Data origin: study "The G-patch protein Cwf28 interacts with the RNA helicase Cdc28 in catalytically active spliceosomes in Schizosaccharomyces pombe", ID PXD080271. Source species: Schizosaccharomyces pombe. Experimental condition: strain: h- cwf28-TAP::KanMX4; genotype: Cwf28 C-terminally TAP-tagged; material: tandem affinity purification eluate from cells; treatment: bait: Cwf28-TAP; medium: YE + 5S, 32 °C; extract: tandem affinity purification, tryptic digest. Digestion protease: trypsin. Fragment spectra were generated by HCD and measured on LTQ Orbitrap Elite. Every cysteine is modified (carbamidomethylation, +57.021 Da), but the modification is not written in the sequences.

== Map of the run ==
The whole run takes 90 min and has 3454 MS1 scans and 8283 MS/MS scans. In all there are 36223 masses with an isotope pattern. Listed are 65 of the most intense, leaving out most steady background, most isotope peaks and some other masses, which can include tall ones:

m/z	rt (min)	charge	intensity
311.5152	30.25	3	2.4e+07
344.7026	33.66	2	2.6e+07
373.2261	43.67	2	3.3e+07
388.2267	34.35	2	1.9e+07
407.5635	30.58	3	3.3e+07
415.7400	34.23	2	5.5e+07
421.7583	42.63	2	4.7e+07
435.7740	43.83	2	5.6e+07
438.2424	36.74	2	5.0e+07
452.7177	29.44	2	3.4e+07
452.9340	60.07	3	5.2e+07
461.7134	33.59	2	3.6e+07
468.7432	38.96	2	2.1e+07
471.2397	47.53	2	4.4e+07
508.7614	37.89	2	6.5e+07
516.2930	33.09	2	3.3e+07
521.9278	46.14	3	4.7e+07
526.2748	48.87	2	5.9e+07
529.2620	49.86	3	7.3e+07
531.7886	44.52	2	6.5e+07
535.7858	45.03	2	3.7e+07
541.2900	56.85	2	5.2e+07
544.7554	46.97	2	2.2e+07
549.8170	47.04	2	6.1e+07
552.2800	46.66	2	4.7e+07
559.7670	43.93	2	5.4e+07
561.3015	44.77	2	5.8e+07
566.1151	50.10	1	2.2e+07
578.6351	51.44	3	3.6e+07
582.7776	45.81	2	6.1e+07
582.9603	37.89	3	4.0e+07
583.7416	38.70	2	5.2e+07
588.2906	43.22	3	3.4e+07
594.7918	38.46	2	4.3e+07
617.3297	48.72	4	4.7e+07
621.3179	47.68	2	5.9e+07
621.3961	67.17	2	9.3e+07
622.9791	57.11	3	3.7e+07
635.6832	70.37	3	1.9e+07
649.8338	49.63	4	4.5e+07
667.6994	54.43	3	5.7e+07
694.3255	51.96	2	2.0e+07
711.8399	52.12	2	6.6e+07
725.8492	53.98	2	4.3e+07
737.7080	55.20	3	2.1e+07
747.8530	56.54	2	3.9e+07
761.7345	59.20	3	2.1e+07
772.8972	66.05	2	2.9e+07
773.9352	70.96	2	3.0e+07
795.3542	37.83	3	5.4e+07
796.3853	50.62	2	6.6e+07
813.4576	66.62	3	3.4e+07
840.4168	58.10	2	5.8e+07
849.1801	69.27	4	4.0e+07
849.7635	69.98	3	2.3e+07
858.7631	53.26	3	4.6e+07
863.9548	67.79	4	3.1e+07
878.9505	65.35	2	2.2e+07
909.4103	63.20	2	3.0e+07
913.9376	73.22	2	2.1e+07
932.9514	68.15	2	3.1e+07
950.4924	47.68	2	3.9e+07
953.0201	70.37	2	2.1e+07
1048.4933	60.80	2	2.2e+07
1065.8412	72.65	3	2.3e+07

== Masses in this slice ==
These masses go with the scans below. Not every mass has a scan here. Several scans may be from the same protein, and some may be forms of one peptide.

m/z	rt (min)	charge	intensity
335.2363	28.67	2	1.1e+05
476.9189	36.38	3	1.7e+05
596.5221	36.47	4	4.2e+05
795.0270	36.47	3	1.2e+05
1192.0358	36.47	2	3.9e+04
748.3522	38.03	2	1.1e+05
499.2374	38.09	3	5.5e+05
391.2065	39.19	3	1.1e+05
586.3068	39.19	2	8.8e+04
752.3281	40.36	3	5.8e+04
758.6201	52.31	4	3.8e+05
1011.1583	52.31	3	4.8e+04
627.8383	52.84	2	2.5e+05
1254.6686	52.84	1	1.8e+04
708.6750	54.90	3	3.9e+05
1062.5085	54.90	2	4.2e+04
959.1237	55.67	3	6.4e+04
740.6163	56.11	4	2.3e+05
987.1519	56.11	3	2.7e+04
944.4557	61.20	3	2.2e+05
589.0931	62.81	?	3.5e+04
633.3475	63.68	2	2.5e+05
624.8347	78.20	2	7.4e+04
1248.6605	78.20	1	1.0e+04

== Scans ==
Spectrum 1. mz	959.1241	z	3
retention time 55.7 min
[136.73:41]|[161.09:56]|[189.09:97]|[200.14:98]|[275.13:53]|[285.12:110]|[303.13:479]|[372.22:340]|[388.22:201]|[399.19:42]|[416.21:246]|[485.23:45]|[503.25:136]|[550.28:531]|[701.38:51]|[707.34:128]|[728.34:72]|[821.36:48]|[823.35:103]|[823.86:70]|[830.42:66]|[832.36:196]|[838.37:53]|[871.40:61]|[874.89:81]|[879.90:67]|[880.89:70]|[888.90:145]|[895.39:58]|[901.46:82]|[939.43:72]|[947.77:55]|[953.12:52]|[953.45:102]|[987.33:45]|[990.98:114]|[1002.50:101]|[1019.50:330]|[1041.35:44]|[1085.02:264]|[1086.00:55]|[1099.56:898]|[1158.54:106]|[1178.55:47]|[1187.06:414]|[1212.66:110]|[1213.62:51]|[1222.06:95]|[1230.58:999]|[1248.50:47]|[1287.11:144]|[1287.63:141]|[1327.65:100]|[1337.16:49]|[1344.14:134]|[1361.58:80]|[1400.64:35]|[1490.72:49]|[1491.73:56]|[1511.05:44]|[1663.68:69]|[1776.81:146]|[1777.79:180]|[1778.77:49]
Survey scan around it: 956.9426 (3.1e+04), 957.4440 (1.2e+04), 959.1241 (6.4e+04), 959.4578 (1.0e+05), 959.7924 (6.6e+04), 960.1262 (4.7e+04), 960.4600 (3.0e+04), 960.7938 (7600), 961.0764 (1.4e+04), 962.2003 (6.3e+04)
Labelled peaks: 372.22 -> y3 +PQK | 701.38 -> y6 +DTL | 830.42 -> y7 +E | 901.46 -> y8 +A | 1002.50 -> y9 +T | 1099.56 -> y10 +P | 550.28 -> y10 2+ | 990.98 -> y17 2+ | 1019.50 -> y18 2+ +G | 1085.02 -> y19 2+ +M | 1158.54 -> y20 2+ +F | 1187.06 -> y21 2+ +G | 1230.58 -> y22 2+ +S | 1287.11 -> y23 2+ +I | 1344.14 -> y24 2+ +N | 189.09 -> b2 +ST | 303.13 -> b3 +N | 416.21 -> b4 +I | 503.25 -> b5 +S | 707.34 -> b7 +GF | 838.37 -> b8 +M | 895.39 -> b9 +G | 832.36 -> b15 2+ | 1776.81 -> b16 +I | 888.90 -> b16 2+ | 1178.55 -> y21-NH3 2+ | 1222.06 -> y22-NH3 2+ | 285.12 -> b3-H2O | 399.19 -> b4-NH3 | 485.23 -> b5-H2O | 823.35 -> b15-H2O 2+ | 879.90 -> b16-H2O 2+ | 161.09 -> a2 | 275.13 -> a3 | 388.22 -> a4 | 953.12 -> p-H2O 3+ | 953.45 -> p-NH3 3+
Proposed peptides:
#1 STNISGFMGPQHQYDIPTAEDTLPQK (99%)
Source protein: Pre-mRNA-splicing factor sap145 (sap145, Q9UUI3)

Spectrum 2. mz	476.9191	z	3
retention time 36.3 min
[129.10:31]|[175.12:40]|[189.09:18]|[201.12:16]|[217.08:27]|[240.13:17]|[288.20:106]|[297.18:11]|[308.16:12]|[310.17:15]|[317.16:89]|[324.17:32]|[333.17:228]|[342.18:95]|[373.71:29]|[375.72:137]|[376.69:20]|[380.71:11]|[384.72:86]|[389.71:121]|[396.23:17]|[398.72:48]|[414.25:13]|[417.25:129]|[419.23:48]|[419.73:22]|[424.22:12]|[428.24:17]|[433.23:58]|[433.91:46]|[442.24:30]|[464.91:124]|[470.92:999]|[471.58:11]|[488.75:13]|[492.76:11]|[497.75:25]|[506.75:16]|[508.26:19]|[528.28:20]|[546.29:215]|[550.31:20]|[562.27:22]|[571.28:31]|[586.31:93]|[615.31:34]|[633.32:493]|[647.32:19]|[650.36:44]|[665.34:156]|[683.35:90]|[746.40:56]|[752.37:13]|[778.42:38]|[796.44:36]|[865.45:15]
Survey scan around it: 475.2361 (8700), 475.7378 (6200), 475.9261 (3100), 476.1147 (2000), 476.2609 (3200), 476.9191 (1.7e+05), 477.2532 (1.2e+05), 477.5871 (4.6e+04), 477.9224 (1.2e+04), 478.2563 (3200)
Labelled peaks: 175.12 -> y1 +R | 288.20 -> y2 +L | 417.25 -> y3 +E | 546.29 -> y4 +E | 633.32 -> y5 +S | 317.16 -> y5 2+ | 746.40 -> y6 +I | 373.71 -> y6 2+ | 508.26 -> y9 2+ +PGD | 586.31 -> y10 2+ +R | 650.36 -> y11 2+ +K | 433.91 -> y11 3+ | 414.25 -> b3 +EKR | 683.35 -> b6 +PGD | 342.18 -> b6 2+ | 796.44 -> b7 +I | 398.72 -> b7 2+ | 442.24 -> b8 2+ +S | 506.75 -> b9 2+ +E | 571.28 -> b10 2+ +E | 528.28 -> y4-H2O | 615.31 -> y5-H2O | 308.16 -> y5-H2O 2+ | 240.13 -> b2-H2O | 396.23 -> b3-H2O | 550.31 -> b5-H2O | 665.34 -> b6-H2O | 333.17 -> b6-H2O 2+ | 778.42 -> b7-H2O | 389.71 -> b7-H2O 2+ | 865.45 -> b8-H2O | 433.23 -> b8-H2O 2+ | 497.75 -> b9-H2O 2+ | 562.27 -> b10-H2O 2+ | 470.92 -> p-H2O 3+ | 189.09 -> int(SE-CO) | 201.12 -> int(IS) | 217.08 -> int(SE)
Proposed peptides:
#1 EKRPGDISEELR (99%)
Source protein: Pre-mRNA-splicing factor sap145 (sap145, Q9UUI3)

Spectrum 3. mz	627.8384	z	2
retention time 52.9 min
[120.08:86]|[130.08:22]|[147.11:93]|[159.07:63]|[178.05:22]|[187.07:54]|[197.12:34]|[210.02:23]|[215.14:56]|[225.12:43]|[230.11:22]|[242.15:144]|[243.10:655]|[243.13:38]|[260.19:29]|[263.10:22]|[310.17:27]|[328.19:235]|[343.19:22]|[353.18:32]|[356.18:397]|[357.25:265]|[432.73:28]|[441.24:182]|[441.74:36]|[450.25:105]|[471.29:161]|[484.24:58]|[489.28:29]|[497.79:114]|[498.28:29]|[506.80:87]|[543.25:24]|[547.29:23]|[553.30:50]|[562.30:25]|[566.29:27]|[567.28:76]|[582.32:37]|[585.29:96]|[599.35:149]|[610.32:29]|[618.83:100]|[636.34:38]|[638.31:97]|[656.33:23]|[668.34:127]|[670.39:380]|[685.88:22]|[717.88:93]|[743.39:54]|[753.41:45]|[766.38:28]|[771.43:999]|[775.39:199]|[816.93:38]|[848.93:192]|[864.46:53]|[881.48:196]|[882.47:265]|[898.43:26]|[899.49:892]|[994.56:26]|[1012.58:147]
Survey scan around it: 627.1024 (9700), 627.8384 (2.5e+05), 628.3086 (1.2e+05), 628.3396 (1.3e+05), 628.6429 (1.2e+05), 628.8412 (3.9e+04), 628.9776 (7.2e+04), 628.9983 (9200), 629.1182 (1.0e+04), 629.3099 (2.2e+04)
Labelled peaks: 260.19 -> y2 +LK | 357.25 -> y3 +P | 471.29 -> y4 +N | 599.35 -> y5 +Q | 670.39 -> y6 +A | 771.43 -> y7 +T | 899.49 -> y8 +Q | 450.25 -> y8 2+ | 1012.58 -> y9 +I | 506.80 -> y9 2+ | 243.10 -> b2 +[+42.0106]-AE | 356.18 -> b3 +I | 484.24 -> b4 +Q | 585.29 -> b5 +T | 656.33 -> b6 +A | 898.43 -> b8 +QN | 582.32 -> y5-NH3 | 881.48 -> y8-H2O | 882.47 -> y8-NH3 | 441.24 -> y8-H2O 2+ | 441.74 -> y8-NH3 2+ | 994.56 -> y9-H2O | 497.79 -> y9-H2O 2+ | 498.28 -> y9-NH3 2+ | 562.30 -> y10-H2O 2+ | 567.28 -> b5-H2O | 638.31 -> b6-H2O | 766.38 -> b7-H2O | 328.19 -> a3 | 618.83 -> p-H2O 2+ | 242.15 -> int(IQ) | 343.19 -> int(IQT)
Proposed peptides:
#1 [+42.0106]-AEIQTAQNPLK (99%)
Source protein: Pre-mRNA-splicing factor sap145 (sap145, Q9UUI3)

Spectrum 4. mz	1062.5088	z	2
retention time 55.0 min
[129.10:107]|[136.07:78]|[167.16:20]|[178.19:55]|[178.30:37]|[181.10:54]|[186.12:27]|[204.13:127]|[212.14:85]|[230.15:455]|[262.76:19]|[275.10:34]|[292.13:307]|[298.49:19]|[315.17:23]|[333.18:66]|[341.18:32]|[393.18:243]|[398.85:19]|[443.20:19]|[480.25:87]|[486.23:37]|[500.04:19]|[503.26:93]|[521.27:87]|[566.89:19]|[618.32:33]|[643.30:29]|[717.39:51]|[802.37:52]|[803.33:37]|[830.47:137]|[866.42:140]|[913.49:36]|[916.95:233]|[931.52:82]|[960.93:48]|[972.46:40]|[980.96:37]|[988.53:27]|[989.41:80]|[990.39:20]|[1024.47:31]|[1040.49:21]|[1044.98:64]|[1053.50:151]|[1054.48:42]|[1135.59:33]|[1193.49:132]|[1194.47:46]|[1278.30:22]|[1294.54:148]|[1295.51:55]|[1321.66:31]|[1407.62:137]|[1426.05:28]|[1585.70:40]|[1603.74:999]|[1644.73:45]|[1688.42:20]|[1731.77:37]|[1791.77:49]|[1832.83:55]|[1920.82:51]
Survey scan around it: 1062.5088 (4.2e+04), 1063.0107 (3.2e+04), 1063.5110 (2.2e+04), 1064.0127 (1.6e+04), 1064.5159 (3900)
Labelled peaks: 204.13 -> y2 +GK | 333.18 -> y3 +E | 480.25 -> y4 +F | 643.30 -> y5 +Y | 803.33 -> y6 +C | 989.41 -> y8 +GE | 1193.49 -> y10 +GF | 1294.54 -> y11 +T | 1407.62 -> y12 +L | 1603.74 -> y14 +PV | 802.37 -> y14 2+ | 866.42 -> y15 2+ +K | 916.95 -> y16 2+ +T | 292.13 -> b2 +YQ | 393.18 -> b3 +T | 521.27 -> b4 +K | 618.32 -> b5 +P | 717.39 -> b6 +V | 830.47 -> b7 +L | 931.52 -> b8 +T | 988.53 -> b9 +G | 1135.59 -> b10 +F | 1321.66 -> b12 +GE | 960.93 -> b16 2+ | 129.10 -> y1-H2O | 186.12 -> y2-H2O | 315.17 -> y3-H2O | 972.46 -> y17-NH3 2+ | 275.10 -> b2-NH3 | 503.26 -> b4-H2O | 980.96 -> b17-NH3 2+ | 1053.50 -> p-H2O 2+ | 212.14 -> int(TK-H2O) | 230.15 -> int(TK) | 136.07 -> Y immonium
Proposed peptides:
#1 YQTKPVLTGFGECYFEGK (99%)
Source protein: Pre-mRNA-splicing factor sap145 (sap145, Q9UUI3)

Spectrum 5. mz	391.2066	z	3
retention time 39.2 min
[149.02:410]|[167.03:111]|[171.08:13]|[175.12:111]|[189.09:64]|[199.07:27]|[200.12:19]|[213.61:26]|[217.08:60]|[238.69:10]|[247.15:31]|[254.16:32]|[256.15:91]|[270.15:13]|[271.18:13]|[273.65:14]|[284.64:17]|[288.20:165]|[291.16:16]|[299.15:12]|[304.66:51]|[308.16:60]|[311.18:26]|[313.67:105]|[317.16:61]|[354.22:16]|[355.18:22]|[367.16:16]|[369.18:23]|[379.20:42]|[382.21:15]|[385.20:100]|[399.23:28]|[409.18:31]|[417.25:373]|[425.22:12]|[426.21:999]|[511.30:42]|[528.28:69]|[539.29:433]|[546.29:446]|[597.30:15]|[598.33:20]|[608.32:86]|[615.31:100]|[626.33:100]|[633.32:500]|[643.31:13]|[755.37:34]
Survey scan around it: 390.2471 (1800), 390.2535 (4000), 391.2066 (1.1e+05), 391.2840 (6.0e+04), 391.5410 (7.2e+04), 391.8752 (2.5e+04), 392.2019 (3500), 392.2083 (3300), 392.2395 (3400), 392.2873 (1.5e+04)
Compared with scan 2, this peptide measures about 257.14 Da lighter. The peaks in common include scan 2's y1, y2, y3, y4, y5 and y5 2+. Moved by the same mass, divided by the ion's charge: that scan's b6 to 426.21 (b4 here), b6 2+ to 213.61 (b4 2+ here), b7 to 539.29 (b5 here), b7 2+ to 270.15 (b5 2+ here), b8 2+ to 313.67 (b6 2+ here).
Labelled peaks: 175.12 -> y1 +R | 288.20 -> y2 +L | 417.25 -> y3 +E | 546.29 -> y4 +E | 273.65 -> y4 2+ | 633.32 -> y5 +S | 317.16 -> y5 2+ | 254.16 -> b2 +RP | 311.18 -> b3 +G | 426.21 -> b4 +D | 213.61 -> b4 2+ | 539.29 -> b5 +I | 270.15 -> b5 2+ | 626.33 -> b6 +S | 313.67 -> b6 2+ | 755.37 -> b7 +E | 271.18 -> y2-NH3 | 200.12 -> y3-H2O 2+ | 528.28 -> y4-H2O | 615.31 -> y5-H2O | 308.16 -> y5-H2O 2+ | 409.18 -> b4-NH3 | 608.32 -> b6-H2O | 304.66 -> b6-H2O 2+ | 369.18 -> b7-H2O 2+ | 511.30 -> a5 | 598.33 -> a6 | 385.20 -> p-H2O 3+ | 189.09 -> int(SE-CO) | 199.07 -> int(SE-H2O) | 217.08 -> int(SE)
Proposed peptides:
#1 RPGDISEELR (99%)
Source protein: Pre-mRNA-splicing factor sap145 (sap145, Q9UUI3)

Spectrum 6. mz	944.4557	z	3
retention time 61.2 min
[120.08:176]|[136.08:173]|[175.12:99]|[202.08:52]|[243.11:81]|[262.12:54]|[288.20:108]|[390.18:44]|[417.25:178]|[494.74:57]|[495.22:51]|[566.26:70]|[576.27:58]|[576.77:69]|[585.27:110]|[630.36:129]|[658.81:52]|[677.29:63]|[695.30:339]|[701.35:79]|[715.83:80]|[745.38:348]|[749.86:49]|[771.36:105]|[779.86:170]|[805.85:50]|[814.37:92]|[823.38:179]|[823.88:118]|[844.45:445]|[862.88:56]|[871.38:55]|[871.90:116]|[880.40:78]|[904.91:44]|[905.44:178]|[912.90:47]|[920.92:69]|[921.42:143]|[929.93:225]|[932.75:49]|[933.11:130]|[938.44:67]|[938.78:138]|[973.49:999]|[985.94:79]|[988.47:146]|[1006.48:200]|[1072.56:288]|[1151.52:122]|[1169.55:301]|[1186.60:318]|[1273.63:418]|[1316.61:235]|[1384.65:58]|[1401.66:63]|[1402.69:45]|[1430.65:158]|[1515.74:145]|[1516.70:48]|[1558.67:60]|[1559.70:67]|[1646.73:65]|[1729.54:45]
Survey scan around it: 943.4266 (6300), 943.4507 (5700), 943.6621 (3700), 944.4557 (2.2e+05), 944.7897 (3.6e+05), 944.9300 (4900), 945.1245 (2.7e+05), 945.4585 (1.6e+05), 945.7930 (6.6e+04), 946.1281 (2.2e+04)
Labelled peaks: 175.12 -> y1 +R | 288.20 -> y2 +L | 417.25 -> y3 +E | 630.36 -> y5 +NV | 745.38 -> y6 +D | 844.45 -> y7 +V | 973.49 -> y8 +E | 1072.56 -> y9 +V | 1186.60 -> y10 +N | 1273.63 -> y11 +S | 701.35 -> y12 2+ +Q | 1515.74 -> y13 +N | 495.22 -> b4 | 566.26 -> b5 +A | 695.30 -> b6 +E | 905.44 -> b8 +PL | 1006.48 -> b9 +T | 1169.55 -> b10 +Y | 585.27 -> b10 2+ | 1316.61 -> b11 +F | 658.81 -> b11 2+ | 1430.65 -> b12 +N | 715.83 -> b12 2+ | 779.86 -> b13 2+ +Q | 823.38 -> b14 2+ +S | 880.40 -> b15 2+ +N | 929.93 -> b16 2+ +V | 1384.65 -> y12-NH3 | 749.86 -> y13-NH3 2+ | 904.91 -> y15-NH3 2+ | 677.29 -> b6-H2O | 988.47 -> b9-H2O | 494.74 -> b9-H2O 2+ | 1151.52 -> b10-H2O | 576.27 -> b10-H2O 2+ | 771.36 -> b13-NH3 2+ | 814.37 -> b14-H2O 2+ | 871.38 -> b15-H2O 2+ | 871.90 -> b15-NH3 2+ | 920.92 -> b16-H2O 2+ | 921.42 -> b16-NH3 2+ | 985.94 -> b17-NH3 2+ | 938.44 -> p-H2O 3+ | 938.78 -> p-NH3 3+ | 202.08 -> int(SN) | 243.11 -> int(NQ) | 262.12 -> int(FN) | 120.08 -> F immonium | 136.08 -> Y immonium | 576.77 -> b10-H2O 2+ isotope
Proposed peptides:
#1 EDLHAEPLTYFNQSNVEVDNVELR (99%)
Source protein: Pre-mRNA-splicing factor sap145 (sap145, Q9UUI3)

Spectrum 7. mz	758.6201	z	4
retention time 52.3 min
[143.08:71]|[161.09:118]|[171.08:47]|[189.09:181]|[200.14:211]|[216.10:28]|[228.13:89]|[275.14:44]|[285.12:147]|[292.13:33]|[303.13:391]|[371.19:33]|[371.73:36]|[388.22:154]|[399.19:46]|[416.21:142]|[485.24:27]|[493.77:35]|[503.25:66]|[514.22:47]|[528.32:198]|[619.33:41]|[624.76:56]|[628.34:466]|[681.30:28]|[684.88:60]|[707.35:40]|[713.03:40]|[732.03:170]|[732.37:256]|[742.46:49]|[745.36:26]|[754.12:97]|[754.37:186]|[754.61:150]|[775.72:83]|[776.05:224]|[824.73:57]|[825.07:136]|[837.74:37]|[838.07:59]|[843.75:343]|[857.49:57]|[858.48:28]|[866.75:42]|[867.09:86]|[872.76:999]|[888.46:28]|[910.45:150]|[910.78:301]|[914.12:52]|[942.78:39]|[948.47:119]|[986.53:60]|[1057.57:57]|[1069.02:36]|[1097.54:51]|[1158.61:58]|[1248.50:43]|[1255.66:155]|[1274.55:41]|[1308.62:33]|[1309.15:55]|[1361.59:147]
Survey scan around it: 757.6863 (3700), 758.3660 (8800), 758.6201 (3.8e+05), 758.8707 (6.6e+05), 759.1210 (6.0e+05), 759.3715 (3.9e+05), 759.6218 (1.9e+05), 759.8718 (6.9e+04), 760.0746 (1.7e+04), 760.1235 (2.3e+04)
Against scan 1, the neutral mass is about 156.10 Da heavier. Recurring here: that scan's b2, b3, b4 and b5. Shifted by that mass: scan 1's y3 to 528.32 (y4 here), y6 to 857.49 (y7 here), y7 to 986.53 (y8 here), y8 to 1057.57 (y9 here), y9 to 1158.61 (y10 here).
Labelled peaks: 528.32 -> y4 | 742.46 -> y6 +TL | 371.73 -> y6 2+ | 857.49 -> y7 +D | 986.53 -> y8 +E | 493.77 -> y8 2+ | 1057.57 -> y9 +A | 1158.61 -> y10 +T | 1255.66 -> y11 +P | 628.34 -> y11 2+ | 684.88 -> y12 2+ +I | 713.03 -> y18 3+ | 1097.54 -> y19 2+ +G | 732.03 -> y19 3+ | 775.72 -> y20 3+ +M | 843.75 -> y22 3+ +GF | 1308.62 -> y23 2+ +S | 872.76 -> y23 3+ | 910.45 -> y24 3+ +I | 948.47 -> y25 3+ +N | 189.09 -> b2 +ST | 303.13 -> b3 +N | 416.21 -> b4 +I | 503.25 -> b5 +S | 619.33 -> y11-H2O 2+ | 171.08 -> b2-H2O | 285.12 -> b3-H2O | 399.19 -> b4-NH3 | 485.24 -> b5-H2O | 161.09 -> a2 | 275.14 -> a3 | 388.22 -> a4 | 754.12 -> p-H2O 4+ | 754.37 -> p-NH3 4+ | 200.14 -> int(NI-CO) | 216.10 -> int(TN) | 228.13 -> int(NI) | 292.13 -> int(QY) | 514.22 -> int(PTAED) | 732.37 -> y19 3+ isotope | 754.61 -> p-NH3 4+ isotope | 776.05 -> y20 3+ isotope | 910.78 -> y24 3+ isotope
Proposed peptides:
#1 STNISGFMGPQHQYDIPTAEDTLPQKR (99%)
Source protein: Pre-mRNA-splicing factor sap145 (sap145, Q9UUI3)

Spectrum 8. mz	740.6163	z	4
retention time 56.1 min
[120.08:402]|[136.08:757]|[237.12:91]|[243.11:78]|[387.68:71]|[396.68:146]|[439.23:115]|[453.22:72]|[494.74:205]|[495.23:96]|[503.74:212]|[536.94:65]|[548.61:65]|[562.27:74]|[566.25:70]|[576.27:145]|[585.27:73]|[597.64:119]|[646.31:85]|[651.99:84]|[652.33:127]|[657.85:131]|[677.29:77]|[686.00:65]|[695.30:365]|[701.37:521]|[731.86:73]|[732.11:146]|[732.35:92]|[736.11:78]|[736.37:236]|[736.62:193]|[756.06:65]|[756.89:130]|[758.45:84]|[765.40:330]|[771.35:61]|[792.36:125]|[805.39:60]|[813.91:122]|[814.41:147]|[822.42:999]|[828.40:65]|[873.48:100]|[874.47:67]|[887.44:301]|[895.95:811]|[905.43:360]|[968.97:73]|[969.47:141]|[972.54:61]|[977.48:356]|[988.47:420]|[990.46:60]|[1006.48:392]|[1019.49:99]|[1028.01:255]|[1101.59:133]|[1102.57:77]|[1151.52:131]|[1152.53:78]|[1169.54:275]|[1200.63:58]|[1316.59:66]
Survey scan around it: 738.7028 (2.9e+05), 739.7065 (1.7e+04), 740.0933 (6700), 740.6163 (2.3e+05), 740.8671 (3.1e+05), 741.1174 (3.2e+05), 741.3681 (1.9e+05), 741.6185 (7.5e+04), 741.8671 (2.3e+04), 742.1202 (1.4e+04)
Against scan 6, the neutral mass is about 128.09 Da heavier. Shared peaks include that scan's b5, b6, b8, b9, b10, b10 2+ and b11. Shifted by that mass, divided by the ion's charge: that scan's y5 to 758.45 (y6 here), y6 to 873.48 (y7 here), y7 to 972.54 (y8 here), y8 to 1101.59 (y9 here), y12 2+ to 765.40 (y13 2+ here).
Labelled peaks: 758.45 -> y6 | 873.48 -> y7 +D | 972.54 -> y8 +V | 1101.59 -> y9 +E | 657.85 -> y11 2+ +NV | 701.37 -> y12 2+ +S | 765.40 -> y13 2+ +Q | 822.42 -> y14 2+ +N | 548.61 -> y14 3+ | 895.95 -> y15 2+ +F | 597.64 -> y15 3+ | 977.48 -> y16 2+ +Y | 651.99 -> y16 3+ | 1028.01 -> y17 2+ +T | 566.25 -> b5 | 695.30 -> b6 +E | 792.36 -> b7 +P | 396.68 -> b7 2+ | 905.43 -> b8 +L | 453.22 -> b8 2+ | 1006.48 -> b9 +T | 503.74 -> b9 2+ | 1169.54 -> b10 +Y | 585.27 -> b10 2+ | 1316.59 -> b11 +F | 756.89 -> y13-NH3 2+ | 813.91 -> y14-NH3 2+ | 968.97 -> y16-NH3 2+ | 1019.49 -> y17-NH3 2+ | 677.29 -> b6-H2O | 387.68 -> b7-H2O 2+ | 988.47 -> b9-H2O | 494.74 -> b9-H2O 2+ | 576.27 -> b10-H2O 2+ | 771.35 -> b13-NH3 2+ | 736.11 -> p-H2O 4+ | 736.37 -> p-NH3 4+ | 243.11 -> int(NQ) | 120.08 -> F immonium | 136.08 -> Y immonium | 652.33 -> y16 3+ isotope | 736.62 -> p-NH3 4+ isotope | 814.41 -> y14-NH3 2+ isotope | 969.47 -> y16-NH3 2+ isotope
Proposed peptides:
#1 EDLHAEPLTYFNQSNVEVDNVELRK (99%)
Source protein: Pre-mRNA-splicing factor sap145 (sap145, Q9UUI3)

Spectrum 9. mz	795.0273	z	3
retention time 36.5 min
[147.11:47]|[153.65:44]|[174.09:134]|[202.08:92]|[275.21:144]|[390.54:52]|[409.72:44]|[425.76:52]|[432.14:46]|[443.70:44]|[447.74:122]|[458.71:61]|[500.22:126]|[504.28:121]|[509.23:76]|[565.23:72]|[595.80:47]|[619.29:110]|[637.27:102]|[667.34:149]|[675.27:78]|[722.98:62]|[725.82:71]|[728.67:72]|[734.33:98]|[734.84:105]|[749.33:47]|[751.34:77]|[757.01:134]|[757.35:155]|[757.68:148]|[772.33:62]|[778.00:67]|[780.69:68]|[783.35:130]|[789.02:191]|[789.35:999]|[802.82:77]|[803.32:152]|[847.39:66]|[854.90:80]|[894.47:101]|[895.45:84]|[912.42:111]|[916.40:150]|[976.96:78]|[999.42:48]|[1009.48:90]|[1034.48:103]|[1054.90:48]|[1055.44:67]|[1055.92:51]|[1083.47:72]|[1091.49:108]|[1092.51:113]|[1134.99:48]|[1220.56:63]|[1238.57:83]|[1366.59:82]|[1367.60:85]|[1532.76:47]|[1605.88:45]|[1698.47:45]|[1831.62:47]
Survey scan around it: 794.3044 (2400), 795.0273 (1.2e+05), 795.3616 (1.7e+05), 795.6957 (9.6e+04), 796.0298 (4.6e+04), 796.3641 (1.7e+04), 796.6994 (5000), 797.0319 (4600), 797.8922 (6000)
Labelled peaks: 147.11 -> y1 +K | 275.21 -> y2 +K | 504.28 -> y4 +ND | 667.34 -> y5 +Y | 894.47 -> y7 +NL | 447.74 -> y7 2+ | 1009.48 -> y8 +D | 619.29 -> y10 2+ +NN | 734.33 -> y12 2+ +TE | 854.90 -> y14 2+ +QL | 912.42 -> y15 2+ +D | 1091.49 -> y18 2+ +DDK | 757.01 -> y19 3+ +S | 202.08 -> b2 +NS | 432.14 -> b4 +DD | 675.27 -> b6 +KD | 803.32 -> b7 +Q | 916.40 -> b8 +L | 458.71 -> b8 2+ | 509.23 -> b9 2+ +T | 1220.56 -> y10-NH3 | 725.82 -> y12-NH3 2+ | 500.22 -> b9-H2O 2+ | 565.23 -> b10-NH3 2+ | 174.09 -> a2 | 789.02 -> p-H2O 3+ | 789.35 -> p-NH3 3+
Proposed peptides:
#1 NSDDKDQLTENNDNLYNDKK (99%)
Source protein: Pre-mRNA-splicing factor sap145 (sap145, Q9UUI3)

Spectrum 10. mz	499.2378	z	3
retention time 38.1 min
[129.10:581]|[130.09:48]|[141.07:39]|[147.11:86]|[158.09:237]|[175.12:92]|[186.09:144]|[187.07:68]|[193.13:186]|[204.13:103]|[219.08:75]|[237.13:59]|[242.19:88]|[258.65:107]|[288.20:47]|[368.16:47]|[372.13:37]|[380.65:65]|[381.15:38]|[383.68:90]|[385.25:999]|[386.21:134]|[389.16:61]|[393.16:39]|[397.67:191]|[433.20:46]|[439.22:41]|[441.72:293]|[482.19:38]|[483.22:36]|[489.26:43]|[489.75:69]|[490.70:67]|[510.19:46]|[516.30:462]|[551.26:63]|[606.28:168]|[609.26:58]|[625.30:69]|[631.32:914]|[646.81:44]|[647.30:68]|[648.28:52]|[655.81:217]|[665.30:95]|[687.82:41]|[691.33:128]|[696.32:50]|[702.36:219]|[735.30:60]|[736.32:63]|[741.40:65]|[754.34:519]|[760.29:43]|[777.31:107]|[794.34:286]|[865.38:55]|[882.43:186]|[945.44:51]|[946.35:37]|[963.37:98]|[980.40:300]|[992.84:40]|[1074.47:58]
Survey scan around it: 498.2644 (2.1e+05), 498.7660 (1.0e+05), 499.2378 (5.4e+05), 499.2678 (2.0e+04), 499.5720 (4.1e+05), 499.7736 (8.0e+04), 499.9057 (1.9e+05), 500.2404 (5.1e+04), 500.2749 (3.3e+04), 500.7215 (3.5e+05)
Labelled peaks: 175.12 -> y1 +R | 288.20 -> y2 +L | 385.25 -> y3 +P | 193.13 -> y3 2+ | 516.30 -> y4 +M | 258.65 -> y4 2+ | 631.32 -> y5 +D | 702.36 -> y6 +A | 945.44 -> y8 +NE | 606.28 -> y10 2+ +HE | 655.81 -> y11 2+ +V | 691.33 -> y12 2+ +A | 186.09 -> b2 +NA | 551.26 -> b5 +VHE | 665.30 -> b6 +N | 794.34 -> b7 +E | 397.67 -> b7 2+ | 865.38 -> b8 +A | 433.20 -> b8 2+ | 980.40 -> b9 +D | 490.70 -> b9 2+ | 646.81 -> y11-H2O 2+ | 648.28 -> b6-NH3 | 777.31 -> b7-NH3 | 389.16 -> b7-NH3 2+ | 963.37 -> b9-NH3 | 482.19 -> b9-NH3 2+ | 158.09 -> a2 | 187.07 -> int(AD) | 237.13 -> int(VH) | 510.19 -> int(HENE)
Proposed peptides:
#1 NAVHENEADMPLR (99%)
Source protein: Pre-mRNA-splicing factor sap145 (sap145, Q9UUI3)

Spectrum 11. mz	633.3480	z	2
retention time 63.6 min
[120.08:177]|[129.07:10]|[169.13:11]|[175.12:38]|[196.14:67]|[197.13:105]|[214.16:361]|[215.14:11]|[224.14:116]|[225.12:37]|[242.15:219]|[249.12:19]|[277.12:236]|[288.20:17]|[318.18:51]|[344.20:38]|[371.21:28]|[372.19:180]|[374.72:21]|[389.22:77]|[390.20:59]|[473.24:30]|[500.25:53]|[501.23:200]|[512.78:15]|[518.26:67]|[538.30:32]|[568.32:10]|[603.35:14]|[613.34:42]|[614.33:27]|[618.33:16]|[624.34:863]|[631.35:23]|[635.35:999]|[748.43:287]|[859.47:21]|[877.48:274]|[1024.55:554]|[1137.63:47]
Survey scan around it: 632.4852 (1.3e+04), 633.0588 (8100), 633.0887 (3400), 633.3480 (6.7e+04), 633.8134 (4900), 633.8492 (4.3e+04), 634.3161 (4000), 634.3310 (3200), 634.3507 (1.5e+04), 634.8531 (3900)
Labelled peaks: 175.12 -> y1 +R | 288.20 -> y2 +I | 538.30 -> y4 +SY | 635.35 -> y5 +P | 318.18 -> y5 2+ | 748.43 -> y6 +L | 374.72 -> y6 2+ | 877.48 -> y7 +E | 1024.55 -> y8 +F | 512.78 -> y8 2+ | 1137.63 -> y9 +L | 242.15 -> b2 +QL | 389.22 -> b3 +F | 518.26 -> b4 +E | 631.35 -> b5 +L | 618.33 -> y5-NH3 | 859.47 -> y7-H2O | 224.14 -> b2-H2O | 225.12 -> b2-NH3 | 371.21 -> b3-H2O | 372.19 -> b3-NH3 | 500.25 -> b4-H2O | 501.23 -> b4-NH3 | 613.34 -> b5-H2O | 214.16 -> a2 | 603.35 -> a5 | 624.34 -> p-H2O 2+ | 249.12 -> int(FE-CO) | 277.12 -> int(FE) | 390.20 -> int(LFE) | 120.08 -> F immonium
Proposed peptides:
#1 QLFELPSYIR (99%)
Source protein: Pre-mRNA-splicing factor sap145 (sap145, Q9UUI3)

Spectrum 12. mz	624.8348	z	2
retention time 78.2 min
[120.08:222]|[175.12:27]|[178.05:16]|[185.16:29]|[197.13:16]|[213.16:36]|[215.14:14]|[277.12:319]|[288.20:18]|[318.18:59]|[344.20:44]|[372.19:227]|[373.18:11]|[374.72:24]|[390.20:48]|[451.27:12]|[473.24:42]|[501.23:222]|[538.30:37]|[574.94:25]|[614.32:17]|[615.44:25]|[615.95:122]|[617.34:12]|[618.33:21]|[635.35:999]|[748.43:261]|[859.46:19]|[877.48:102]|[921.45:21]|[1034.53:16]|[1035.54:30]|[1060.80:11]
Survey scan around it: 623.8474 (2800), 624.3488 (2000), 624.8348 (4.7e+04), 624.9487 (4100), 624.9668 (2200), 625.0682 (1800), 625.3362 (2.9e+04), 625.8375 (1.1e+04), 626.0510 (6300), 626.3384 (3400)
Against scan 11, the neutral mass is about 17.03 Da lighter. The peaks in common include that scan's y1, y2, y4, y5, y5 2+, y6, y6 2+ and y7. Moved by the same mass: scan 11's b3 to 372.19, b4 to 501.23, b5 to 614.32.
Labelled peaks: 175.12 -> y1 +R | 288.20 -> y2 +I | 451.27 -> y3 +Y | 538.30 -> y4 +S | 635.35 -> y5 +P | 318.18 -> y5 2+ | 748.43 -> y6 +L | 374.72 -> y6 2+ | 877.48 -> y7 +E | 372.19 -> b3 +[-17.0265]-QLF | 501.23 -> b4 +E | 614.32 -> b5 +L | 617.34 -> y5-H2O | 618.33 -> y5-NH3 | 859.46 -> y7-H2O | 197.13 -> a2 | 344.20 -> a3 | 473.24 -> a4 | 277.12 -> int(FE) | 390.20 -> int(LFE) | 120.08 -> F immonium
Proposed peptides:
#1 [-17.0265]-QLFELPSYIR (99%)
Source protein: Pre-mRNA-splicing factor sap145 (sap145, Q9UUI3)

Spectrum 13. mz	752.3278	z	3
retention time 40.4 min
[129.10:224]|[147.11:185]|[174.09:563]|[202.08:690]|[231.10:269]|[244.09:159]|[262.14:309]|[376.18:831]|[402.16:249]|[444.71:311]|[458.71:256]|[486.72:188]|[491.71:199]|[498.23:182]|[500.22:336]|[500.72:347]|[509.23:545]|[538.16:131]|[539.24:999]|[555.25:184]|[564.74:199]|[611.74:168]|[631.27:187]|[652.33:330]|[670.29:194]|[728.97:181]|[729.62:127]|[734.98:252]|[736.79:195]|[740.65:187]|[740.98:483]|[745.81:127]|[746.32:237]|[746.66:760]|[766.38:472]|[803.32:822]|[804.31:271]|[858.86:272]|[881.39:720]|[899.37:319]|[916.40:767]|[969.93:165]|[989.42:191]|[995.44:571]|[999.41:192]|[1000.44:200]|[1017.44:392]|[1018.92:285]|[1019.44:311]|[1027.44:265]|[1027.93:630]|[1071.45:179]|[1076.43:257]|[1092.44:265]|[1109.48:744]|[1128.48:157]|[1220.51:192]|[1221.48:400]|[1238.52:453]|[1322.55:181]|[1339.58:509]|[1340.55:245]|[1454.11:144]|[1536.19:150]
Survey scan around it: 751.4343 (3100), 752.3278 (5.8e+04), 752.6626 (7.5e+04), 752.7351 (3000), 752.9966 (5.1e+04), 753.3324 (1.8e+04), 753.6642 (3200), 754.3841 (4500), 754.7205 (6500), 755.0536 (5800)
Against scan 9, the neutral mass is about 128.10 Da lighter. The peaks in common include scan 9's b2, b7, b8, b8 2+, b9 2+ and y1. Shifted by that mass, divided by the ion's charge: scan 9's y4 to 376.18 (y3 here), y5 to 539.24 (y4 here), y7 to 766.38 (y6 here), y8 to 881.39 (y7 here), y10 2+ to 555.25 (y9 2+ here).
Labelled peaks: 147.11 -> y1 +K | 262.14 -> y2 +D | 376.18 -> y3 +N | 539.24 -> y4 +Y | 652.33 -> y5 +L | 766.38 -> y6 +N | 881.39 -> y7 +D | 995.44 -> y8 +N | 498.23 -> y8 2+ | 1109.48 -> y9 +N | 555.25 -> y9 2+ | 1238.52 -> y10 +E | 1339.58 -> y11 +T | 670.29 -> y11 2+ | 969.93 -> y16 2+ | 1027.44 -> y17 2+ +D | 202.08 -> b2 +NS | 803.32 -> b7 | 402.16 -> b7 2+ | 916.40 -> b8 +L | 458.71 -> b8 2+ | 1017.44 -> b9 +T | 509.23 -> b9 2+ | 858.86 -> b15 2+ | 129.10 -> y1-H2O | 1092.44 -> y9-NH3 | 1220.51 -> y10-H2O | 1221.48 -> y10-NH3 | 1322.55 -> y11-NH3 | 1018.92 -> y17-NH3 2+ | 899.37 -> b8-NH3 | 500.22 -> b9-H2O 2+ | 500.72 -> b9-NH3 2+ | 1128.48 -> b10-H2O | 564.74 -> b10-H2O 2+ | 736.79 -> b13-NH3 2+ | 174.09 -> a2 | 746.32 -> p-H2O 3+ | 746.66 -> p-NH3 3+ | 231.10 -> int(TE) | 244.09 -> int(DQ) | 1027.93 -> y17 2+ isotope
Proposed peptides:
#1 NSDDKDQLTENNDNLYNDK (99%)
Source protein: Pre-mRNA-splicing factor sap145 (sap145, Q9UUI3)

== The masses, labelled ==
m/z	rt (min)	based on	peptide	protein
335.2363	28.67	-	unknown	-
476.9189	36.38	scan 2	EKRPGDISEELR	sap145
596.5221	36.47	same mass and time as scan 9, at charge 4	NSDDKDQLTENNDNLYNDKK	sap145
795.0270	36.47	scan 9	NSDDKDQLTENNDNLYNDKK	sap145
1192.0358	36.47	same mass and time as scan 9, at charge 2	NSDDKDQLTENNDNLYNDKK	sap145
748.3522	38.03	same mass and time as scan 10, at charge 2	NAVHENEADMPLR	sap145
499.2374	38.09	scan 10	NAVHENEADMPLR	sap145
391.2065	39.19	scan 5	RPGDISEELR	sap145
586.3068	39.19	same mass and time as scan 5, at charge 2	RPGDISEELR	sap145
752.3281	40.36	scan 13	NSDDKDQLTENNDNLYNDK	sap145
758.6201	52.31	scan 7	STNISGFMGPQHQYDIPTAEDTLPQKR	sap145
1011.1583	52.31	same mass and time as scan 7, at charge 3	STNISGFMGPQHQYDIPTAEDTLPQKR	sap145
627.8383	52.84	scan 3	[+42.0106]-AEIQTAQNPLK	sap145
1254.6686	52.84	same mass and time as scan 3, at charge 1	[+42.0106]-AEIQTAQNPLK	sap145
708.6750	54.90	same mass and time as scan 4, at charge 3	YQTKPVLTGFGECYFEGK	sap145
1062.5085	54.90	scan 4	YQTKPVLTGFGECYFEGK	sap145
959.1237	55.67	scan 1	STNISGFMGPQHQYDIPTAEDTLPQK	sap145
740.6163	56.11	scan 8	EDLHAEPLTYFNQSNVEVDNVELRK	sap145
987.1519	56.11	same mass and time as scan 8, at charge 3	EDLHAEPLTYFNQSNVEVDNVELRK	sap145
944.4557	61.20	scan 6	EDLHAEPLTYFNQSNVEVDNVELR	sap145
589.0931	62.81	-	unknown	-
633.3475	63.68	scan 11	QLFELPSYIR	sap145
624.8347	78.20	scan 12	[-17.0265]-QLFELPSYIR	sap145
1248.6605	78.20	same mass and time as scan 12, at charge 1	[-17.0265]-QLFELPSYIR	sap145

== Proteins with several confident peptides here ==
- Scans 1, 2, 3, 4, 5, 6, 7, 8, 9, 10, 11, 12 and 13: 12 peptides of Pre-mRNA-splicing factor sap145 (sap145, Q9UUI3). These scans cover residues 2-12, 55-74, 231-240, 249-261, 289-306, 314-325, 460-484 and 505-531 of its 585 residues.